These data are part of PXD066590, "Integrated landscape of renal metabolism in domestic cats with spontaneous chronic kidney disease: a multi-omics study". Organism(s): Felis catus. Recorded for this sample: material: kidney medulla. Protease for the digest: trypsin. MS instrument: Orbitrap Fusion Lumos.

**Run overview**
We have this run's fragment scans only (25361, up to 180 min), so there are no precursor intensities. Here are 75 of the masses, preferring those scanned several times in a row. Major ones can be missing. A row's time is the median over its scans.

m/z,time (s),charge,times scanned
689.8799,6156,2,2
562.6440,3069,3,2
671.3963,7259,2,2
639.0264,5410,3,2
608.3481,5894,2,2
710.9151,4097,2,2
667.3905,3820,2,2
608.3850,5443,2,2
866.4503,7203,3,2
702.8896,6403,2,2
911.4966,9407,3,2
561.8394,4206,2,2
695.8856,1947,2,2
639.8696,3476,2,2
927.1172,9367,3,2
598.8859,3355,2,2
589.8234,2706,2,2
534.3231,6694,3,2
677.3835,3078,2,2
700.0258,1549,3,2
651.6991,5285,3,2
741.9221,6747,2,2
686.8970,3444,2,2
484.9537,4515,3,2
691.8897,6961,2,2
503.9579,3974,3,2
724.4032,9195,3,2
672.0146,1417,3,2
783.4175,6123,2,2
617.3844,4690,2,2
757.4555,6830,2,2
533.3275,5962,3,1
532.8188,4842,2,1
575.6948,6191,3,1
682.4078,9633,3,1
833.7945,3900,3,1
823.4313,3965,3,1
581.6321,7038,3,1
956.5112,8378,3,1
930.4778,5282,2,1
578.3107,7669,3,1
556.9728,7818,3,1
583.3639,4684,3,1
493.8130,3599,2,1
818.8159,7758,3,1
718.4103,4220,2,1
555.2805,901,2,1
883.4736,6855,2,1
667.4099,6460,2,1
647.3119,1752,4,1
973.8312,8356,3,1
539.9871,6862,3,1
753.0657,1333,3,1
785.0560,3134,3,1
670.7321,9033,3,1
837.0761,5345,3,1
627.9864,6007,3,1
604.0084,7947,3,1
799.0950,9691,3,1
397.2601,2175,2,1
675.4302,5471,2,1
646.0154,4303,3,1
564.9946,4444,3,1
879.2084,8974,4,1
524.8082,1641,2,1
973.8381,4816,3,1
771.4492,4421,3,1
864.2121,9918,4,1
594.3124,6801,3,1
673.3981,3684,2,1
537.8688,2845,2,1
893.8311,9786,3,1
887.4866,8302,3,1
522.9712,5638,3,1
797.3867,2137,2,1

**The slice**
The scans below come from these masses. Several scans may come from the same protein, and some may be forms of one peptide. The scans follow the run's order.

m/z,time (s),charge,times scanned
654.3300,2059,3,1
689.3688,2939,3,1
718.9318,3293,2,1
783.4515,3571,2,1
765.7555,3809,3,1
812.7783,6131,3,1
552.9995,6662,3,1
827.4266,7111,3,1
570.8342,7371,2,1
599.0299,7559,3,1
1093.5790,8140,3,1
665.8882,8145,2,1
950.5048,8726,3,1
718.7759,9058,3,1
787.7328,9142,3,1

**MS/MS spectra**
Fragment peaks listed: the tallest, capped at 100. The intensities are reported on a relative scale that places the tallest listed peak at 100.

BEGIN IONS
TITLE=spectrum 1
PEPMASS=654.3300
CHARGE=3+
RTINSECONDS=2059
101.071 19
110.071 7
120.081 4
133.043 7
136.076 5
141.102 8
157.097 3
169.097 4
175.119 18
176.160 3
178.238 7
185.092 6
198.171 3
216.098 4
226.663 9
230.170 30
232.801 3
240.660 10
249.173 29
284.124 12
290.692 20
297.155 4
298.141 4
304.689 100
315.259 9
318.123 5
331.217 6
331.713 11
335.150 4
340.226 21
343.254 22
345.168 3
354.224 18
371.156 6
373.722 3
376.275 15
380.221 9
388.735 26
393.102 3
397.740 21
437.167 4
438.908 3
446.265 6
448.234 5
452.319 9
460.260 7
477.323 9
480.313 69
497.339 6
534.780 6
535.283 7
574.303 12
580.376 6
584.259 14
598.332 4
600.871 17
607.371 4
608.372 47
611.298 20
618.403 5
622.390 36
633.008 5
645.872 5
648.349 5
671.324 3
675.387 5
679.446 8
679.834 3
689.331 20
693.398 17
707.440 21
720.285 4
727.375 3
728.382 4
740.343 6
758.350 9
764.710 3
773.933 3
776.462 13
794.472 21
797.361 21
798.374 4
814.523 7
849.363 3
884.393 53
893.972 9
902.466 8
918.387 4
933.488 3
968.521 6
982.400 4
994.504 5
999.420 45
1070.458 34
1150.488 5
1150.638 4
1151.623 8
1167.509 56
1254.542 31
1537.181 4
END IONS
Best match: [TMT6plex]-LHQVSPADSGEYIC[Carbamidomethyl]R
Estimated confidence: very strong
From: Heparan sulfate proteoglycan 2 (HSPG2, A0ABI8AJ26)
Matched peaks: 304.689: b3++; 480.313: b2; 1167.509: y10; 884.393: y7; 608.372: b3; 999.420: y8; 1070.458: y9; 1254.542: y11; 230.170: whole tag; 388.735: b5-H2O++; 343.254: b1; 397.740: b5++; 797.361: y6; 707.440: b4; 794.472: b5; 611.298: y4; 101.071: immonium Q; 354.224: b4++; 175.119: y1; 584.259: y10++; 776.462: b5-H2O; 574.303: b9-NH3++; 284.124: int(PAD); 240.660: b2++; 452.319: a2; 315.259: a1; 679.446: a4; 141.102: int(PA-CO); 133.043: immonium C(cam); 110.071: immonium H; 740.343: y5; 446.265: b6++; 371.156: int(SPAD); 580.376: a3; 185.092: int(SP); 1150.488: y10-NH3; 448.234: y3; 318.123: y2-NH3; 136.076: immonium Y; 335.150: y2; 982.400: y8-NH3; 169.097: int(PA); 437.167: int(SGEY); 157.097: int(SP-CO)

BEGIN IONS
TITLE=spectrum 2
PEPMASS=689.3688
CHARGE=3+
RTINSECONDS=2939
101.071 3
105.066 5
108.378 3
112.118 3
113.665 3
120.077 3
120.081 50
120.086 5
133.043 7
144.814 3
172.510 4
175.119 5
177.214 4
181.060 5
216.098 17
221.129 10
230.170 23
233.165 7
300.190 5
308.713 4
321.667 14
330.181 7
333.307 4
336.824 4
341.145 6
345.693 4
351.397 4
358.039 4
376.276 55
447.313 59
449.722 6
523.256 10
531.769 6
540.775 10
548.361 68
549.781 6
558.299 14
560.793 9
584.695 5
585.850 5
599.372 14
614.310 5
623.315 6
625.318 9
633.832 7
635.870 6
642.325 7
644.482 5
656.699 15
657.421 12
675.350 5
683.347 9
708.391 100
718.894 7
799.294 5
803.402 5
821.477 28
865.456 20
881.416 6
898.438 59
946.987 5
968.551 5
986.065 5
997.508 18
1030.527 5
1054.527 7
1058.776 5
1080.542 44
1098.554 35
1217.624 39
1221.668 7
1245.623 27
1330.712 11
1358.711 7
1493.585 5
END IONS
Best match: SQSVRPGADVTFIC[Carbamidomethyl]TAK[TMT6plex]
Estimated confidence: very strong
From: Heparan sulfate proteoglycan 2 (HSPG2, A0ABI8AJ26)
Matched peaks: 708.391: y4; 548.361: y3; 447.313: y2; 898.438: b9; 376.276: y1; 120.081: immonium F; 1080.542: b11-H2O; 1217.624: a12; 1098.554: b11; 821.477: y5; 1245.623: b12; 230.170: whole tag; 997.508: b10; 216.098: b2; 558.299: b5; 1330.712: a13; 540.775: b11-H2O++; 133.043: immonium C(cam); 1358.711: b13; 633.832: y9-NH3++; 449.722: b9++; 549.781: b11++; 881.416: b9-NH3; 341.145: int(PGAD); 623.315: b12++; 968.551: y6; 614.310: b12-H2O++; 345.693: y4-H2O++; 101.071: immonium Q

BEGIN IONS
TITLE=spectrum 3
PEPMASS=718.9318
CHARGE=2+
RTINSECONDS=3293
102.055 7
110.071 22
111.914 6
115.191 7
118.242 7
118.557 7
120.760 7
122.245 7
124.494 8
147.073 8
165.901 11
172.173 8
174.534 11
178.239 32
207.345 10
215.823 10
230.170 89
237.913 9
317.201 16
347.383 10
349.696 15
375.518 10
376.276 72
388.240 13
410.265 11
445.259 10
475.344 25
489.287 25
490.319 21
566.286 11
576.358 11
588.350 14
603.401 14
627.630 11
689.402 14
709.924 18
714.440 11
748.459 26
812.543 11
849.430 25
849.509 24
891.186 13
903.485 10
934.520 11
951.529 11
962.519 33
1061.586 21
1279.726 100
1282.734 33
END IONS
Best match: [TMT6plex]-SATVTC[Carbamidomethyl]LVK[TMT6plex]
Estimated confidence: very strong
From: Ig-like domain-containing protein (A0ABI7X151)
Matched peaks: 230.170: whole tag; 376.276: y1; 962.519: b7; 748.459: y4; 849.430: b6; 489.287: b3; 475.344: y2; 849.509: y5; 1061.586: b8; 709.924: parent-H2O++; 317.201: b1; 588.350: b4; 689.402: b5; 388.240: b2; 934.520: a7

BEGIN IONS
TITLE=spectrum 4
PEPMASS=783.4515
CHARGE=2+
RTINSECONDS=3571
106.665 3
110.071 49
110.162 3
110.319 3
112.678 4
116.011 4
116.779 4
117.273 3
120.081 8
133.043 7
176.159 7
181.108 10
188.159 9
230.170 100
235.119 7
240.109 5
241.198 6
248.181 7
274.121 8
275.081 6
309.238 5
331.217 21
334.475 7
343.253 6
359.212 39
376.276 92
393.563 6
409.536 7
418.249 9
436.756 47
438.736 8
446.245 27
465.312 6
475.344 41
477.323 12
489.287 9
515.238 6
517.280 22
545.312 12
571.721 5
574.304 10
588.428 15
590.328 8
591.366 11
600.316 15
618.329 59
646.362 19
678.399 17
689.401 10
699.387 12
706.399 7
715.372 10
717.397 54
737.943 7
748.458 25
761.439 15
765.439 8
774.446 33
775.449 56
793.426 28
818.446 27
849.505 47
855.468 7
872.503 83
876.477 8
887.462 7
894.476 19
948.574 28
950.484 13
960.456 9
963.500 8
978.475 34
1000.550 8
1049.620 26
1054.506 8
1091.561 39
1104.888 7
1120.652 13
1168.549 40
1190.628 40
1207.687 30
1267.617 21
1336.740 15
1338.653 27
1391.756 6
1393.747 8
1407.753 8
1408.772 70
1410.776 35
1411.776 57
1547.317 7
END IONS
Against scan 3, this peptide measures about 129.04 Da heavier. Shared peaks include that scan's y1, y2, y4 and y5. Shifted by that mass: scan 3's b1 to 446.245 (b2 here), b2 to 517.280 (b3 here), b3 to 618.329 (b4 here), b4 to 717.397 (b5 here), b5 to 818.446 (b6 here).
Best match: [TMT6plex]-ESATVTC[Carbamidomethyl]LVK[TMT6plex]
Estimated confidence: very strong
From: Ig-like domain-containing protein (A0ABI7X151)
Matched peaks: 230.170: whole tag; 376.276: y1; 618.329: b4; 717.397: b5; 849.505: y5; 475.344: y2; 1190.628: b9; 1091.561: b8; 359.212: b1; 978.475: b7; 774.446: parent-H2O++; 1207.687: y9; 948.574: y6; 818.446: b6; 446.245: b2; 1049.620: y7; 748.458: y4; 517.280: b3; 331.217: a1; 588.428: y3; 600.316: b4-H2O; 950.484: a7; 1120.652: y8; 699.387: b5-H2O; 689.401: a5; 418.249: a2; 489.287: a3; 960.456: b7-H2O; 274.121: int(C[Carbamidomethyl]L); 133.043: immonium C(cam)

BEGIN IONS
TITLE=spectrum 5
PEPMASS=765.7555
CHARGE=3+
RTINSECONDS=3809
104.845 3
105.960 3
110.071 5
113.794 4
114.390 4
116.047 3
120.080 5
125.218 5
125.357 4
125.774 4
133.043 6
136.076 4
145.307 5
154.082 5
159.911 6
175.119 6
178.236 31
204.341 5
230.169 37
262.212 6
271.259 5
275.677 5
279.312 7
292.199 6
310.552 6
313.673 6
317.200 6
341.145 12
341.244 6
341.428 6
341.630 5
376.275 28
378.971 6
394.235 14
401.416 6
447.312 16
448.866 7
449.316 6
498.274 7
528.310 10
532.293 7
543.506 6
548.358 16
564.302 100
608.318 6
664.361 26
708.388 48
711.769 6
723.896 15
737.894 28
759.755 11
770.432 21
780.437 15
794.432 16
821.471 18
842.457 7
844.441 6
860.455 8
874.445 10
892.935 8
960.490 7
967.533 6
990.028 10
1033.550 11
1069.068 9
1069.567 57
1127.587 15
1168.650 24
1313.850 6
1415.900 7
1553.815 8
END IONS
Relative to scan 2, the neutral mass is about 229.16 Da heavier. Recurring here: that scan's y1, y2, y3, y4 and y5. Moved by the same mass, divided by the ion's charge: scan 2's b9 to 1127.587, b9++ to 564.302, b11++ to 664.361, b12++ to 737.894.
Best match: [TMT6plex]-SQSVRPGADVTFIC[Carbamidomethyl]TAK[TMT6plex]
Estimated confidence: very strong
From: Heparan sulfate proteoglycan 2 (HSPG2, A0ABI8AJ26)
Matched peaks: 564.302: b9++; 708.388: y4; 230.169: whole tag; 737.894: b12++; 376.275: y1; 664.361: b11++; 1168.650: y8; 770.432: b5-NH3; 821.471: y5; 794.432: b13++; 548.358: y3; 447.312: y2; 1127.587: b9; 394.235: b5++; 341.145: int(PGAD); 759.755: parent-H2O+++; 874.445: b14++; 990.028: y16++; 532.293: b3; 960.490: b16++; 498.274: b8-NH3++; 317.200: b1; 133.043: immonium C(cam); 120.080: immonium F

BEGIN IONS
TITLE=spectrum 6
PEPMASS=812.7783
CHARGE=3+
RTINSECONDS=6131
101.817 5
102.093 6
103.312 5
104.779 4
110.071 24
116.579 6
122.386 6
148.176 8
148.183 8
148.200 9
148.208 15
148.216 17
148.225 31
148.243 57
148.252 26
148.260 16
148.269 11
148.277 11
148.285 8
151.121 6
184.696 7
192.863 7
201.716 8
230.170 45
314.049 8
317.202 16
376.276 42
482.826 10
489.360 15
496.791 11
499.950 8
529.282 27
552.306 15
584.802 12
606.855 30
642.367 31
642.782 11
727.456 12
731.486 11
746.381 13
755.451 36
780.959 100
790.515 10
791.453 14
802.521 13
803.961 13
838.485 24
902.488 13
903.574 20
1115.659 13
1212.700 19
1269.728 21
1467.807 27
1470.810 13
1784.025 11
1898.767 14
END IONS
Best match: [TMT6plex]-SPDLLM[Oxidation]HQGPPDTAEIIK[TMT6plex]
Estimated confidence: very strong
From: Alpha-ketoglutarate dehydrogenase subunit 4 (KGD4, A0ABI7XYJ1)
Matched peaks: 230.170: whole tag; 376.276: y1; 755.451: b5; 642.367: b4; 606.855: y9++; 529.282: b3; 838.485: b6-CH4SO; 110.071: immonium H; 1269.728: y10; 903.574: y6; 1212.700: y9; 317.202: b1; 489.360: y2; 1115.659: y8; 902.488: b6; 802.521: y5; 727.456: a5; 731.486: y4

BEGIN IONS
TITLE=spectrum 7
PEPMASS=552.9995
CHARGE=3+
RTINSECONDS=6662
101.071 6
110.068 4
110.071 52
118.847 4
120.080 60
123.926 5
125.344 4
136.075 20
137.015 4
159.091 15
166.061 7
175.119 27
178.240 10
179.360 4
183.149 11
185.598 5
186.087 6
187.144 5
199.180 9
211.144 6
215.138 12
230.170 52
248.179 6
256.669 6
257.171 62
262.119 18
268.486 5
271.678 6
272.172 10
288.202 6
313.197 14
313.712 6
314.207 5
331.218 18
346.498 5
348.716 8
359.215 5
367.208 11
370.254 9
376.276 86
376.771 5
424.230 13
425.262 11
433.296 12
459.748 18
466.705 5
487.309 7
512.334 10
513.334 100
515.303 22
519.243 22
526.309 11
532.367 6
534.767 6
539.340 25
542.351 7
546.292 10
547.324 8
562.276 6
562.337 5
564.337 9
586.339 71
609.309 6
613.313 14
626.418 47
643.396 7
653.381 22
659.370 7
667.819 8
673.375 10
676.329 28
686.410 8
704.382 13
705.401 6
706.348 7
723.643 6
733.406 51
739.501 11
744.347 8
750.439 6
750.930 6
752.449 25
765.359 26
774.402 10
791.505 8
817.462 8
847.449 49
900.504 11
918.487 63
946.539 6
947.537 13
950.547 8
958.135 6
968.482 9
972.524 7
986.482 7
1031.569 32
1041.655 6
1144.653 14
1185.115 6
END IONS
Best match: [TMT6plex]-DGLAFNALIHK[TMT6plex]
Estimated confidence: very strong
From: Spectrin beta chain (SPTB, A0ABI8ABE0)
Matched peaks: 513.334: y2; 376.276: y1; 586.339: b4; 918.487: b7; 257.171: y2++; 120.080: immonium F; 110.071: immonium H; 230.170: whole tag; 733.406: b5; 847.449: b6; 626.418: y3; 1031.569: b8; 515.303: b3; 262.119: int(FN); 1144.653: b9; 739.501: y4; 370.254: y4++; 547.324: parent-NH3+++; 487.309: a3; 186.087: int(NA); 313.712: y3++

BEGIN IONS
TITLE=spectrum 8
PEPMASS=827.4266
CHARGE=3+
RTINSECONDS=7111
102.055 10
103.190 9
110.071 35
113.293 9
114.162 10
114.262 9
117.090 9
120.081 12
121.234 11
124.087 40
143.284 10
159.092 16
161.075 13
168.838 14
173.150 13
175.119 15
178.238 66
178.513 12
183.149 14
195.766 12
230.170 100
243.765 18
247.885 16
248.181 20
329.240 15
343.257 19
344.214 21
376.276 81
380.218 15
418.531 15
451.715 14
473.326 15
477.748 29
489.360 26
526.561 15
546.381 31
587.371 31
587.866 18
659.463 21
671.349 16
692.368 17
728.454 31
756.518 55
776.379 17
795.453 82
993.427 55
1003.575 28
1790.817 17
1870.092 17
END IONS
Best match: [TMT6plex]-NPDGYC[Carbamidomethyl]GLGGTGVSC[Carbamidomethyl]PLGIK[TMT6plex]
Estimated confidence: strong
From: peptide-methionine (S)-S-oxide reductase (MSRA, A0ABI7ZFZ3)
Matched peaks: 230.170: whole tag; 376.276: y1; 756.518: y5; 993.427: b7; 546.381: y3; 1003.575: y7; 489.360: y2; 659.463: y4; 344.214: b1; 776.379: b5

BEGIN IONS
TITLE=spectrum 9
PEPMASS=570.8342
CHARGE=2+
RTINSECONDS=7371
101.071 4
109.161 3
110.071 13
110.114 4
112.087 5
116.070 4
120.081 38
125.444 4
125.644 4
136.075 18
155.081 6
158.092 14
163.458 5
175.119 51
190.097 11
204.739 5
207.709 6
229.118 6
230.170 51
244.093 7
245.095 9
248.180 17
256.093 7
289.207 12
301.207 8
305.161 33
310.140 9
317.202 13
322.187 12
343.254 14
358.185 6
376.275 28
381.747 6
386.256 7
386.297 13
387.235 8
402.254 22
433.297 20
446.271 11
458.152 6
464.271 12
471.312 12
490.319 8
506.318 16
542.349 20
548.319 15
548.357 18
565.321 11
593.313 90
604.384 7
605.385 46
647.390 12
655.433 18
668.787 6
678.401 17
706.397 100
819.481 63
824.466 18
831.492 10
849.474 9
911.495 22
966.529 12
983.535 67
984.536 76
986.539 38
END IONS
Best match: [TMT6plex]-SFEIIFR
Estimated confidence: very strong
From: Heparan sulfate proteoglycan 2 (HSPG2, A0ABI8AJ26)
Matched peaks: 706.397: b4; 593.313: b3; 819.481: b5; 230.170: whole tag; 175.119: y1; 120.081: immonium F; 305.161: y2-NH3; 548.357: y4; 824.466: y6; 678.401: a4; 158.092: y1-NH3; 317.202: b1; 289.207: a1; 322.187: y2; 464.271: b2; 565.321: a3; 112.087: immonium R-NH3

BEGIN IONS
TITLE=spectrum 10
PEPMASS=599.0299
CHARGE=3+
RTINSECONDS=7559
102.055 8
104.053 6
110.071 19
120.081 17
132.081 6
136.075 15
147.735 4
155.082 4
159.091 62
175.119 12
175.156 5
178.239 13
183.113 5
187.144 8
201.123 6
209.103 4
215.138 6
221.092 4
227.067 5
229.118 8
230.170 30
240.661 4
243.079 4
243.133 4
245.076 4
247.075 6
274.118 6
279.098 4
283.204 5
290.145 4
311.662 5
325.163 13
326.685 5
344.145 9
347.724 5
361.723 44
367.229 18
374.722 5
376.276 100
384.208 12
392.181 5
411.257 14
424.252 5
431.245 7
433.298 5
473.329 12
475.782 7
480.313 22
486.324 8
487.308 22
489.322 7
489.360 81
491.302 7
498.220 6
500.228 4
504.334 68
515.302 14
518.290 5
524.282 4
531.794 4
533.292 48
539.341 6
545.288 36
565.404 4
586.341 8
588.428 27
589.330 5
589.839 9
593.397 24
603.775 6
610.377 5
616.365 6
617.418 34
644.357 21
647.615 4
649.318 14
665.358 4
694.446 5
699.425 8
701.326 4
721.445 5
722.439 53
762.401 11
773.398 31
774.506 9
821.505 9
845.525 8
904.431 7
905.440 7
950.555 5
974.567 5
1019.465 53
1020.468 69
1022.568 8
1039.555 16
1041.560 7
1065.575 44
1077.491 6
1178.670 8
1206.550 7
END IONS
Best match: [TMT6plex]-HLLEVEDLLQK[TMT6plex]
Estimated confidence: very strong
From: Spectrin beta chain (SPTB, A0ABI8ABE0)
Matched peaks: 376.276: y1; 504.334: y2; 722.439: b4; 533.292: b7++; 1065.575: b7; 361.723: b4++; 617.418: y3; 230.170: whole tag; 593.397: b3; 487.308: y2-NH3; 480.313: b2; 110.071: immonium H; 367.229: b1; 411.257: b5++; 589.839: b8++; 821.505: b5; 344.145: int(VED); 102.055: immonium E; 486.324: y2-H2O; 845.525: y5; 1178.670: b8; 475.782: b6++; 950.555: b6; 974.567: y6; 694.446: a4; 524.282: b7-H2O++; 240.661: b2++; 565.404: a3

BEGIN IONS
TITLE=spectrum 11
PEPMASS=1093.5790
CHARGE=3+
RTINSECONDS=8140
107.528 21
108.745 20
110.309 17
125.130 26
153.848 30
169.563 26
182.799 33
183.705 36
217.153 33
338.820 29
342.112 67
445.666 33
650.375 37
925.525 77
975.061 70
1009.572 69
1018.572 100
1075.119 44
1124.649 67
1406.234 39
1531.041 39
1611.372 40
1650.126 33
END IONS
Best match: SVDK[TMT6plex]STGK[TMT6plex]PTLYNVSLVLSDTATTC[Carbamidomethyl]Y
Estimated confidence: weak
From: Ig-like domain-containing protein (A0ABI7X151), if the peptide is right
Matched peaks: 1018.572: b15++; 925.525: b13++; 975.061: b14++; 1009.572: b15-H2O++; 1124.649: b17++; 342.112: y2; 1075.119: b16++

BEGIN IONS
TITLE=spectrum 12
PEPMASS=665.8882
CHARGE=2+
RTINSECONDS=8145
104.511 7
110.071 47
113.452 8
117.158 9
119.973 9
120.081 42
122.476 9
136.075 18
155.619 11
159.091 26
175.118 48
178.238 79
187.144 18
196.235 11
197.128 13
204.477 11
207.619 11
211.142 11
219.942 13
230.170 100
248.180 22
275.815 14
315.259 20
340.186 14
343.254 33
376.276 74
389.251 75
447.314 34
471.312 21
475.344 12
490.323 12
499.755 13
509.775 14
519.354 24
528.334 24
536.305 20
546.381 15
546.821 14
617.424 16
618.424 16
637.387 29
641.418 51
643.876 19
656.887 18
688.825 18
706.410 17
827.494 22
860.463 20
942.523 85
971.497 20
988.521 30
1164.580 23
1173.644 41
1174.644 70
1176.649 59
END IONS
Best match: [TMT6plex]-LQGLWDTLR
Estimated confidence: very strong
From: Spectrin beta chain (SPTB, A0ABI8ABE0)
Matched peaks: 230.170: whole tag; 942.523: b6; 389.251: y3; 641.418: b4; 175.118: y1; 343.254: b1; 988.521: y8; 159.091: immonium W; 528.334: b3; 827.494: b5; 471.312: b2; 315.259: a1; 860.463: y7; 971.497: y8-NH3; 656.887: parent-H2O++

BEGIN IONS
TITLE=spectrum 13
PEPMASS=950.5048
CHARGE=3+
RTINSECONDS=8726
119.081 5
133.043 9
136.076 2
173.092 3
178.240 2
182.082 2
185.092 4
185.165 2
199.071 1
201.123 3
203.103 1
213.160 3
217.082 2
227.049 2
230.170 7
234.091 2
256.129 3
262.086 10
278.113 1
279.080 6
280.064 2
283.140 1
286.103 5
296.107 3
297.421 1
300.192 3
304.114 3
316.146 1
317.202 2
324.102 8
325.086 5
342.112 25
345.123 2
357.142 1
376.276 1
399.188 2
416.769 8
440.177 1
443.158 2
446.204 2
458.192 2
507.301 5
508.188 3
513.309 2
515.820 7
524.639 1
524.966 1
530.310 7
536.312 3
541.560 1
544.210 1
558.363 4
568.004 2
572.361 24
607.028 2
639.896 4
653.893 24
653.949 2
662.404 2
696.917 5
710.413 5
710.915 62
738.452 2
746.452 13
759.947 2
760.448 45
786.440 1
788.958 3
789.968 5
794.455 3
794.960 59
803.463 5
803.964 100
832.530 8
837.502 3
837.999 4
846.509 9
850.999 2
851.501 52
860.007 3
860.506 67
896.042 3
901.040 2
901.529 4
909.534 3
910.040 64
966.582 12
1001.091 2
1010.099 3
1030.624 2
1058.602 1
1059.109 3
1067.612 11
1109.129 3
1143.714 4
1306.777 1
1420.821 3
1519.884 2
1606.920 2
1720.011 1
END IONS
Best match: [TMT6plex]-STGK[TMT6plex]PTLYNVSLVLSDTATTC[Carbamidomethyl]Y
Estimated confidence: very strong
From: Ig-like domain-containing protein (A0ABI7X151)
Matched peaks: 803.964: b11++; 860.506: b12++; 910.040: b13++; 710.915: b9++; 794.960: b11-H2O++; 851.501: b12-H2O++; 760.448: b10++; 342.112: y2; 653.893: b8++; 572.361: b7++; 966.582: b14++; 1067.612: b16++; 262.086: int(TC[Carbamidomethyl]); 133.043: immonium C(cam); 832.530: b4; 416.769: b4++; 324.102: y2-H2O; 515.820: b6++; 230.170: whole tag; 286.103: int(SDT-H2O); 507.301: b6-NH3++; 185.092: int(TT-H2O); 1143.714: b7; 901.529: b13-NH3++; 1010.099: b15++; 201.123: int(SL); 1059.109: b16-NH3++; 300.192: int(VSL); 213.160: int(LV); 1420.821: b9; 304.114: int(SDT); 1109.129: b17-H2O++; 173.092: int(TA); 234.091: int(TC[Carbamidomethyl]-CO); 136.076: immonium Y; 317.202: b1; 1519.884: b10; 217.082: int(DT); 443.158: y3; 1606.920: b11; 1030.624: b6; 182.082: y1; 901.040: b13-H2O++; 1001.091: b15-H2O++; 185.165: int(LV-CO); 1058.602: b16-H2O++; 203.103: int(TT); 544.210: y4; 1720.011: b12; 1306.777: b8; 278.113: int(YN); 199.071: int(DT-H2O)

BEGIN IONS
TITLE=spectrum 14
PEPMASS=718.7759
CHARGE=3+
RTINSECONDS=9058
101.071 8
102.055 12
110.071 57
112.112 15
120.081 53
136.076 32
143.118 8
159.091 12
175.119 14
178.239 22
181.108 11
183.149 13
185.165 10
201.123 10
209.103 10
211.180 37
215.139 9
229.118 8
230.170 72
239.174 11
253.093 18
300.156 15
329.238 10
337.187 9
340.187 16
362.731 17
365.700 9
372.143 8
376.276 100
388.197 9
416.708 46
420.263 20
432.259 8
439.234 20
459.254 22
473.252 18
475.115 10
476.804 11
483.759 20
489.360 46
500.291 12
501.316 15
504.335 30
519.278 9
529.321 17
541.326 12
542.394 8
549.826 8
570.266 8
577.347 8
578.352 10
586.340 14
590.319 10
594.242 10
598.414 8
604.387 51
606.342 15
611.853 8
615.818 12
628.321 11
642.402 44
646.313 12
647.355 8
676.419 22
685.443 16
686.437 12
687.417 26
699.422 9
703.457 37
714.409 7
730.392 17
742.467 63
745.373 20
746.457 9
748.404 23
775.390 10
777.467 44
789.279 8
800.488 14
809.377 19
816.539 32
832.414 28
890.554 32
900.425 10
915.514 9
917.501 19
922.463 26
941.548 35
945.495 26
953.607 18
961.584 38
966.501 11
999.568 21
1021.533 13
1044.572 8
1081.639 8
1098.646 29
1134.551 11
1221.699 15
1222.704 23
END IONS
Best match: [TMT6plex]-VVLGSGPLEASVLVDIK[TMT6plex]
Estimated confidence: very strong
From: Heparan sulfate proteoglycan 2 (HSPG2, A0ABI8AJ26)
Matched peaks: 376.276: y1; 230.170: whole tag; 742.467: b6; 604.387: y3; 489.360: y2; 703.457: y4; 816.539: y5; 685.443: b5; 340.187: int(PLE); 1221.699: b11-H2O; 102.055: immonium E; 329.238: b1; 598.414: b4; 1081.639: b9

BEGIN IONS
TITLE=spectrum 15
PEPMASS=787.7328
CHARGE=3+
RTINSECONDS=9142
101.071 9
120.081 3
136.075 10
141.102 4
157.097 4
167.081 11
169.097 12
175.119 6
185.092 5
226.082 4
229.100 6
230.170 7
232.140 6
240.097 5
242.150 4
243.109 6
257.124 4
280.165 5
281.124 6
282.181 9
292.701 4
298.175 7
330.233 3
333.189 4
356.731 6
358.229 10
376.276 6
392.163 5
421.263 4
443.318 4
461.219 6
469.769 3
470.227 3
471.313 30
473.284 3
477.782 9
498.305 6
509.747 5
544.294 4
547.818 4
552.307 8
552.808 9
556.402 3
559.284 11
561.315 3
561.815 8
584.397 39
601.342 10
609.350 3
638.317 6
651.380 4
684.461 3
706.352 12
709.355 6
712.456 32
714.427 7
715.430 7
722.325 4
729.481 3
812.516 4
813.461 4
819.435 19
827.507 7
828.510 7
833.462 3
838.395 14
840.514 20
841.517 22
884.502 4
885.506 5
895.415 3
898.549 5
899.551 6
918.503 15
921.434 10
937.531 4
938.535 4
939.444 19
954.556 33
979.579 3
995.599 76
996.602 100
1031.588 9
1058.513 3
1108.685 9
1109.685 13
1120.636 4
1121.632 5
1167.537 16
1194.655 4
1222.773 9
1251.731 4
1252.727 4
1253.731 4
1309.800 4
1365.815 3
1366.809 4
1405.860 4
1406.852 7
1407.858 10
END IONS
Best match: [TMT6plex]-YMNAETPMYLVIFPEGTR
Estimated confidence: very strong
From: Phospholipid/glycerol acyltransferase domain-containing protein (AGPAT5, A0ABI7VVJ4)
Matched peaks: 819.435: y7; 939.444: b6; 1167.537: b8; 918.503: y8; 838.395: b5; 706.352: y6; 559.284: y5; 136.075: immonium Y; 921.434: b6-H2O; 1031.588: y9; 230.170: whole tag; 175.119: y1; 709.355: b4; 638.317: b3; 1194.655: y10; 333.189: y3; 120.081: immonium F
Further peaks fit a co-eluting peptide: [TMT6plex]-QIIQQNPSLLPALLQQIGR/3 at m/z 787.14, with 232.140: y2; 471.313: b2; 473.284: y4; 584.397: b3; 601.342: y5; 712.456: b4; 714.427: y6; 827.507: y7; 840.514: b5; 898.549: y8; 954.556: b6; 995.599: y9; 1108.685: y10; 1251.731: b9; 1405.860: y13

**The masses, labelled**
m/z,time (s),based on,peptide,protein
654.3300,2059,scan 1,[TMT6plex]-LHQVSPADSGEYIC[Carbamidomethyl]R,HSPG2
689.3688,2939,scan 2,SQSVRPGADVTFIC[Carbamidomethyl]TAK[TMT6plex],HSPG2
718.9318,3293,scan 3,[TMT6plex]-SATVTC[Carbamidomethyl]LVK[TMT6plex],Ig-like domain-containing protein (A0ABI7X151)
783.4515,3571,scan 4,[TMT6plex]-ESATVTC[Carbamidomethyl]LVK[TMT6plex],Ig-like domain-containing protein (A0ABI7X151)
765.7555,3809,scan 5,[TMT6plex]-SQSVRPGADVTFIC[Carbamidomethyl]TAK[TMT6plex],HSPG2
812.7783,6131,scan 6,[TMT6plex]-SPDLLM[Oxidation]HQGPPDTAEIIK[TMT6plex],KGD4
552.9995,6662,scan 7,[TMT6plex]-DGLAFNALIHK[TMT6plex],SPTB
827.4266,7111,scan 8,[TMT6plex]-NPDGYC[Carbamidomethyl]GLGGTGVSC[Carbamidomethyl]PLGIK[TMT6plex],MSRA
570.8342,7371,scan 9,[TMT6plex]-SFEIIFR,HSPG2
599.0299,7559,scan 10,[TMT6plex]-HLLEVEDLLQK[TMT6plex],SPTB
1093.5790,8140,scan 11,SVDK[TMT6plex]STGK[TMT6plex]PTLYNVSLVLSDTATTC[Carbamidomethyl]Y (uncertain),"Ig-like domain-containing protein (A0ABI7X151), if the peptide is right"
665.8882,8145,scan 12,[TMT6plex]-LQGLWDTLR,SPTB
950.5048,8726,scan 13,[TMT6plex]-STGK[TMT6plex]PTLYNVSLVLSDTATTC[Carbamidomethyl]Y,Ig-like domain-containing protein (A0ABI7X151)
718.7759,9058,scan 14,[TMT6plex]-VVLGSGPLEASVLVDIK[TMT6plex],HSPG2
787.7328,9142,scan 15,[TMT6plex]-YMNAETPMYLVIFPEGTR,AGPAT5

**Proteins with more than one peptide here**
- Scans 1, 2, 5, 9 and 14: 4 peptides of Heparan sulfate proteoglycan 2 (HSPG2, A0ABI8AJ26). These scans cover residues 1453-1459, 1775-1791 and 2204-2235 of its 4402 residues.
- Scans 3, 4 and 13: 3 peptides of Ig-like domain-containing protein (A0ABI7X151). These scans cover residues 7-16 and 94-115 of its 115 residues. Scan 11 may belong here too.
- Scans 7, 10 and 12: 3 peptides of Spectrin beta chain (SPTB, A0ABI8ABE0). These scans cover residues 204-214, 559-569 and 1562-1570 of its 2326 residues.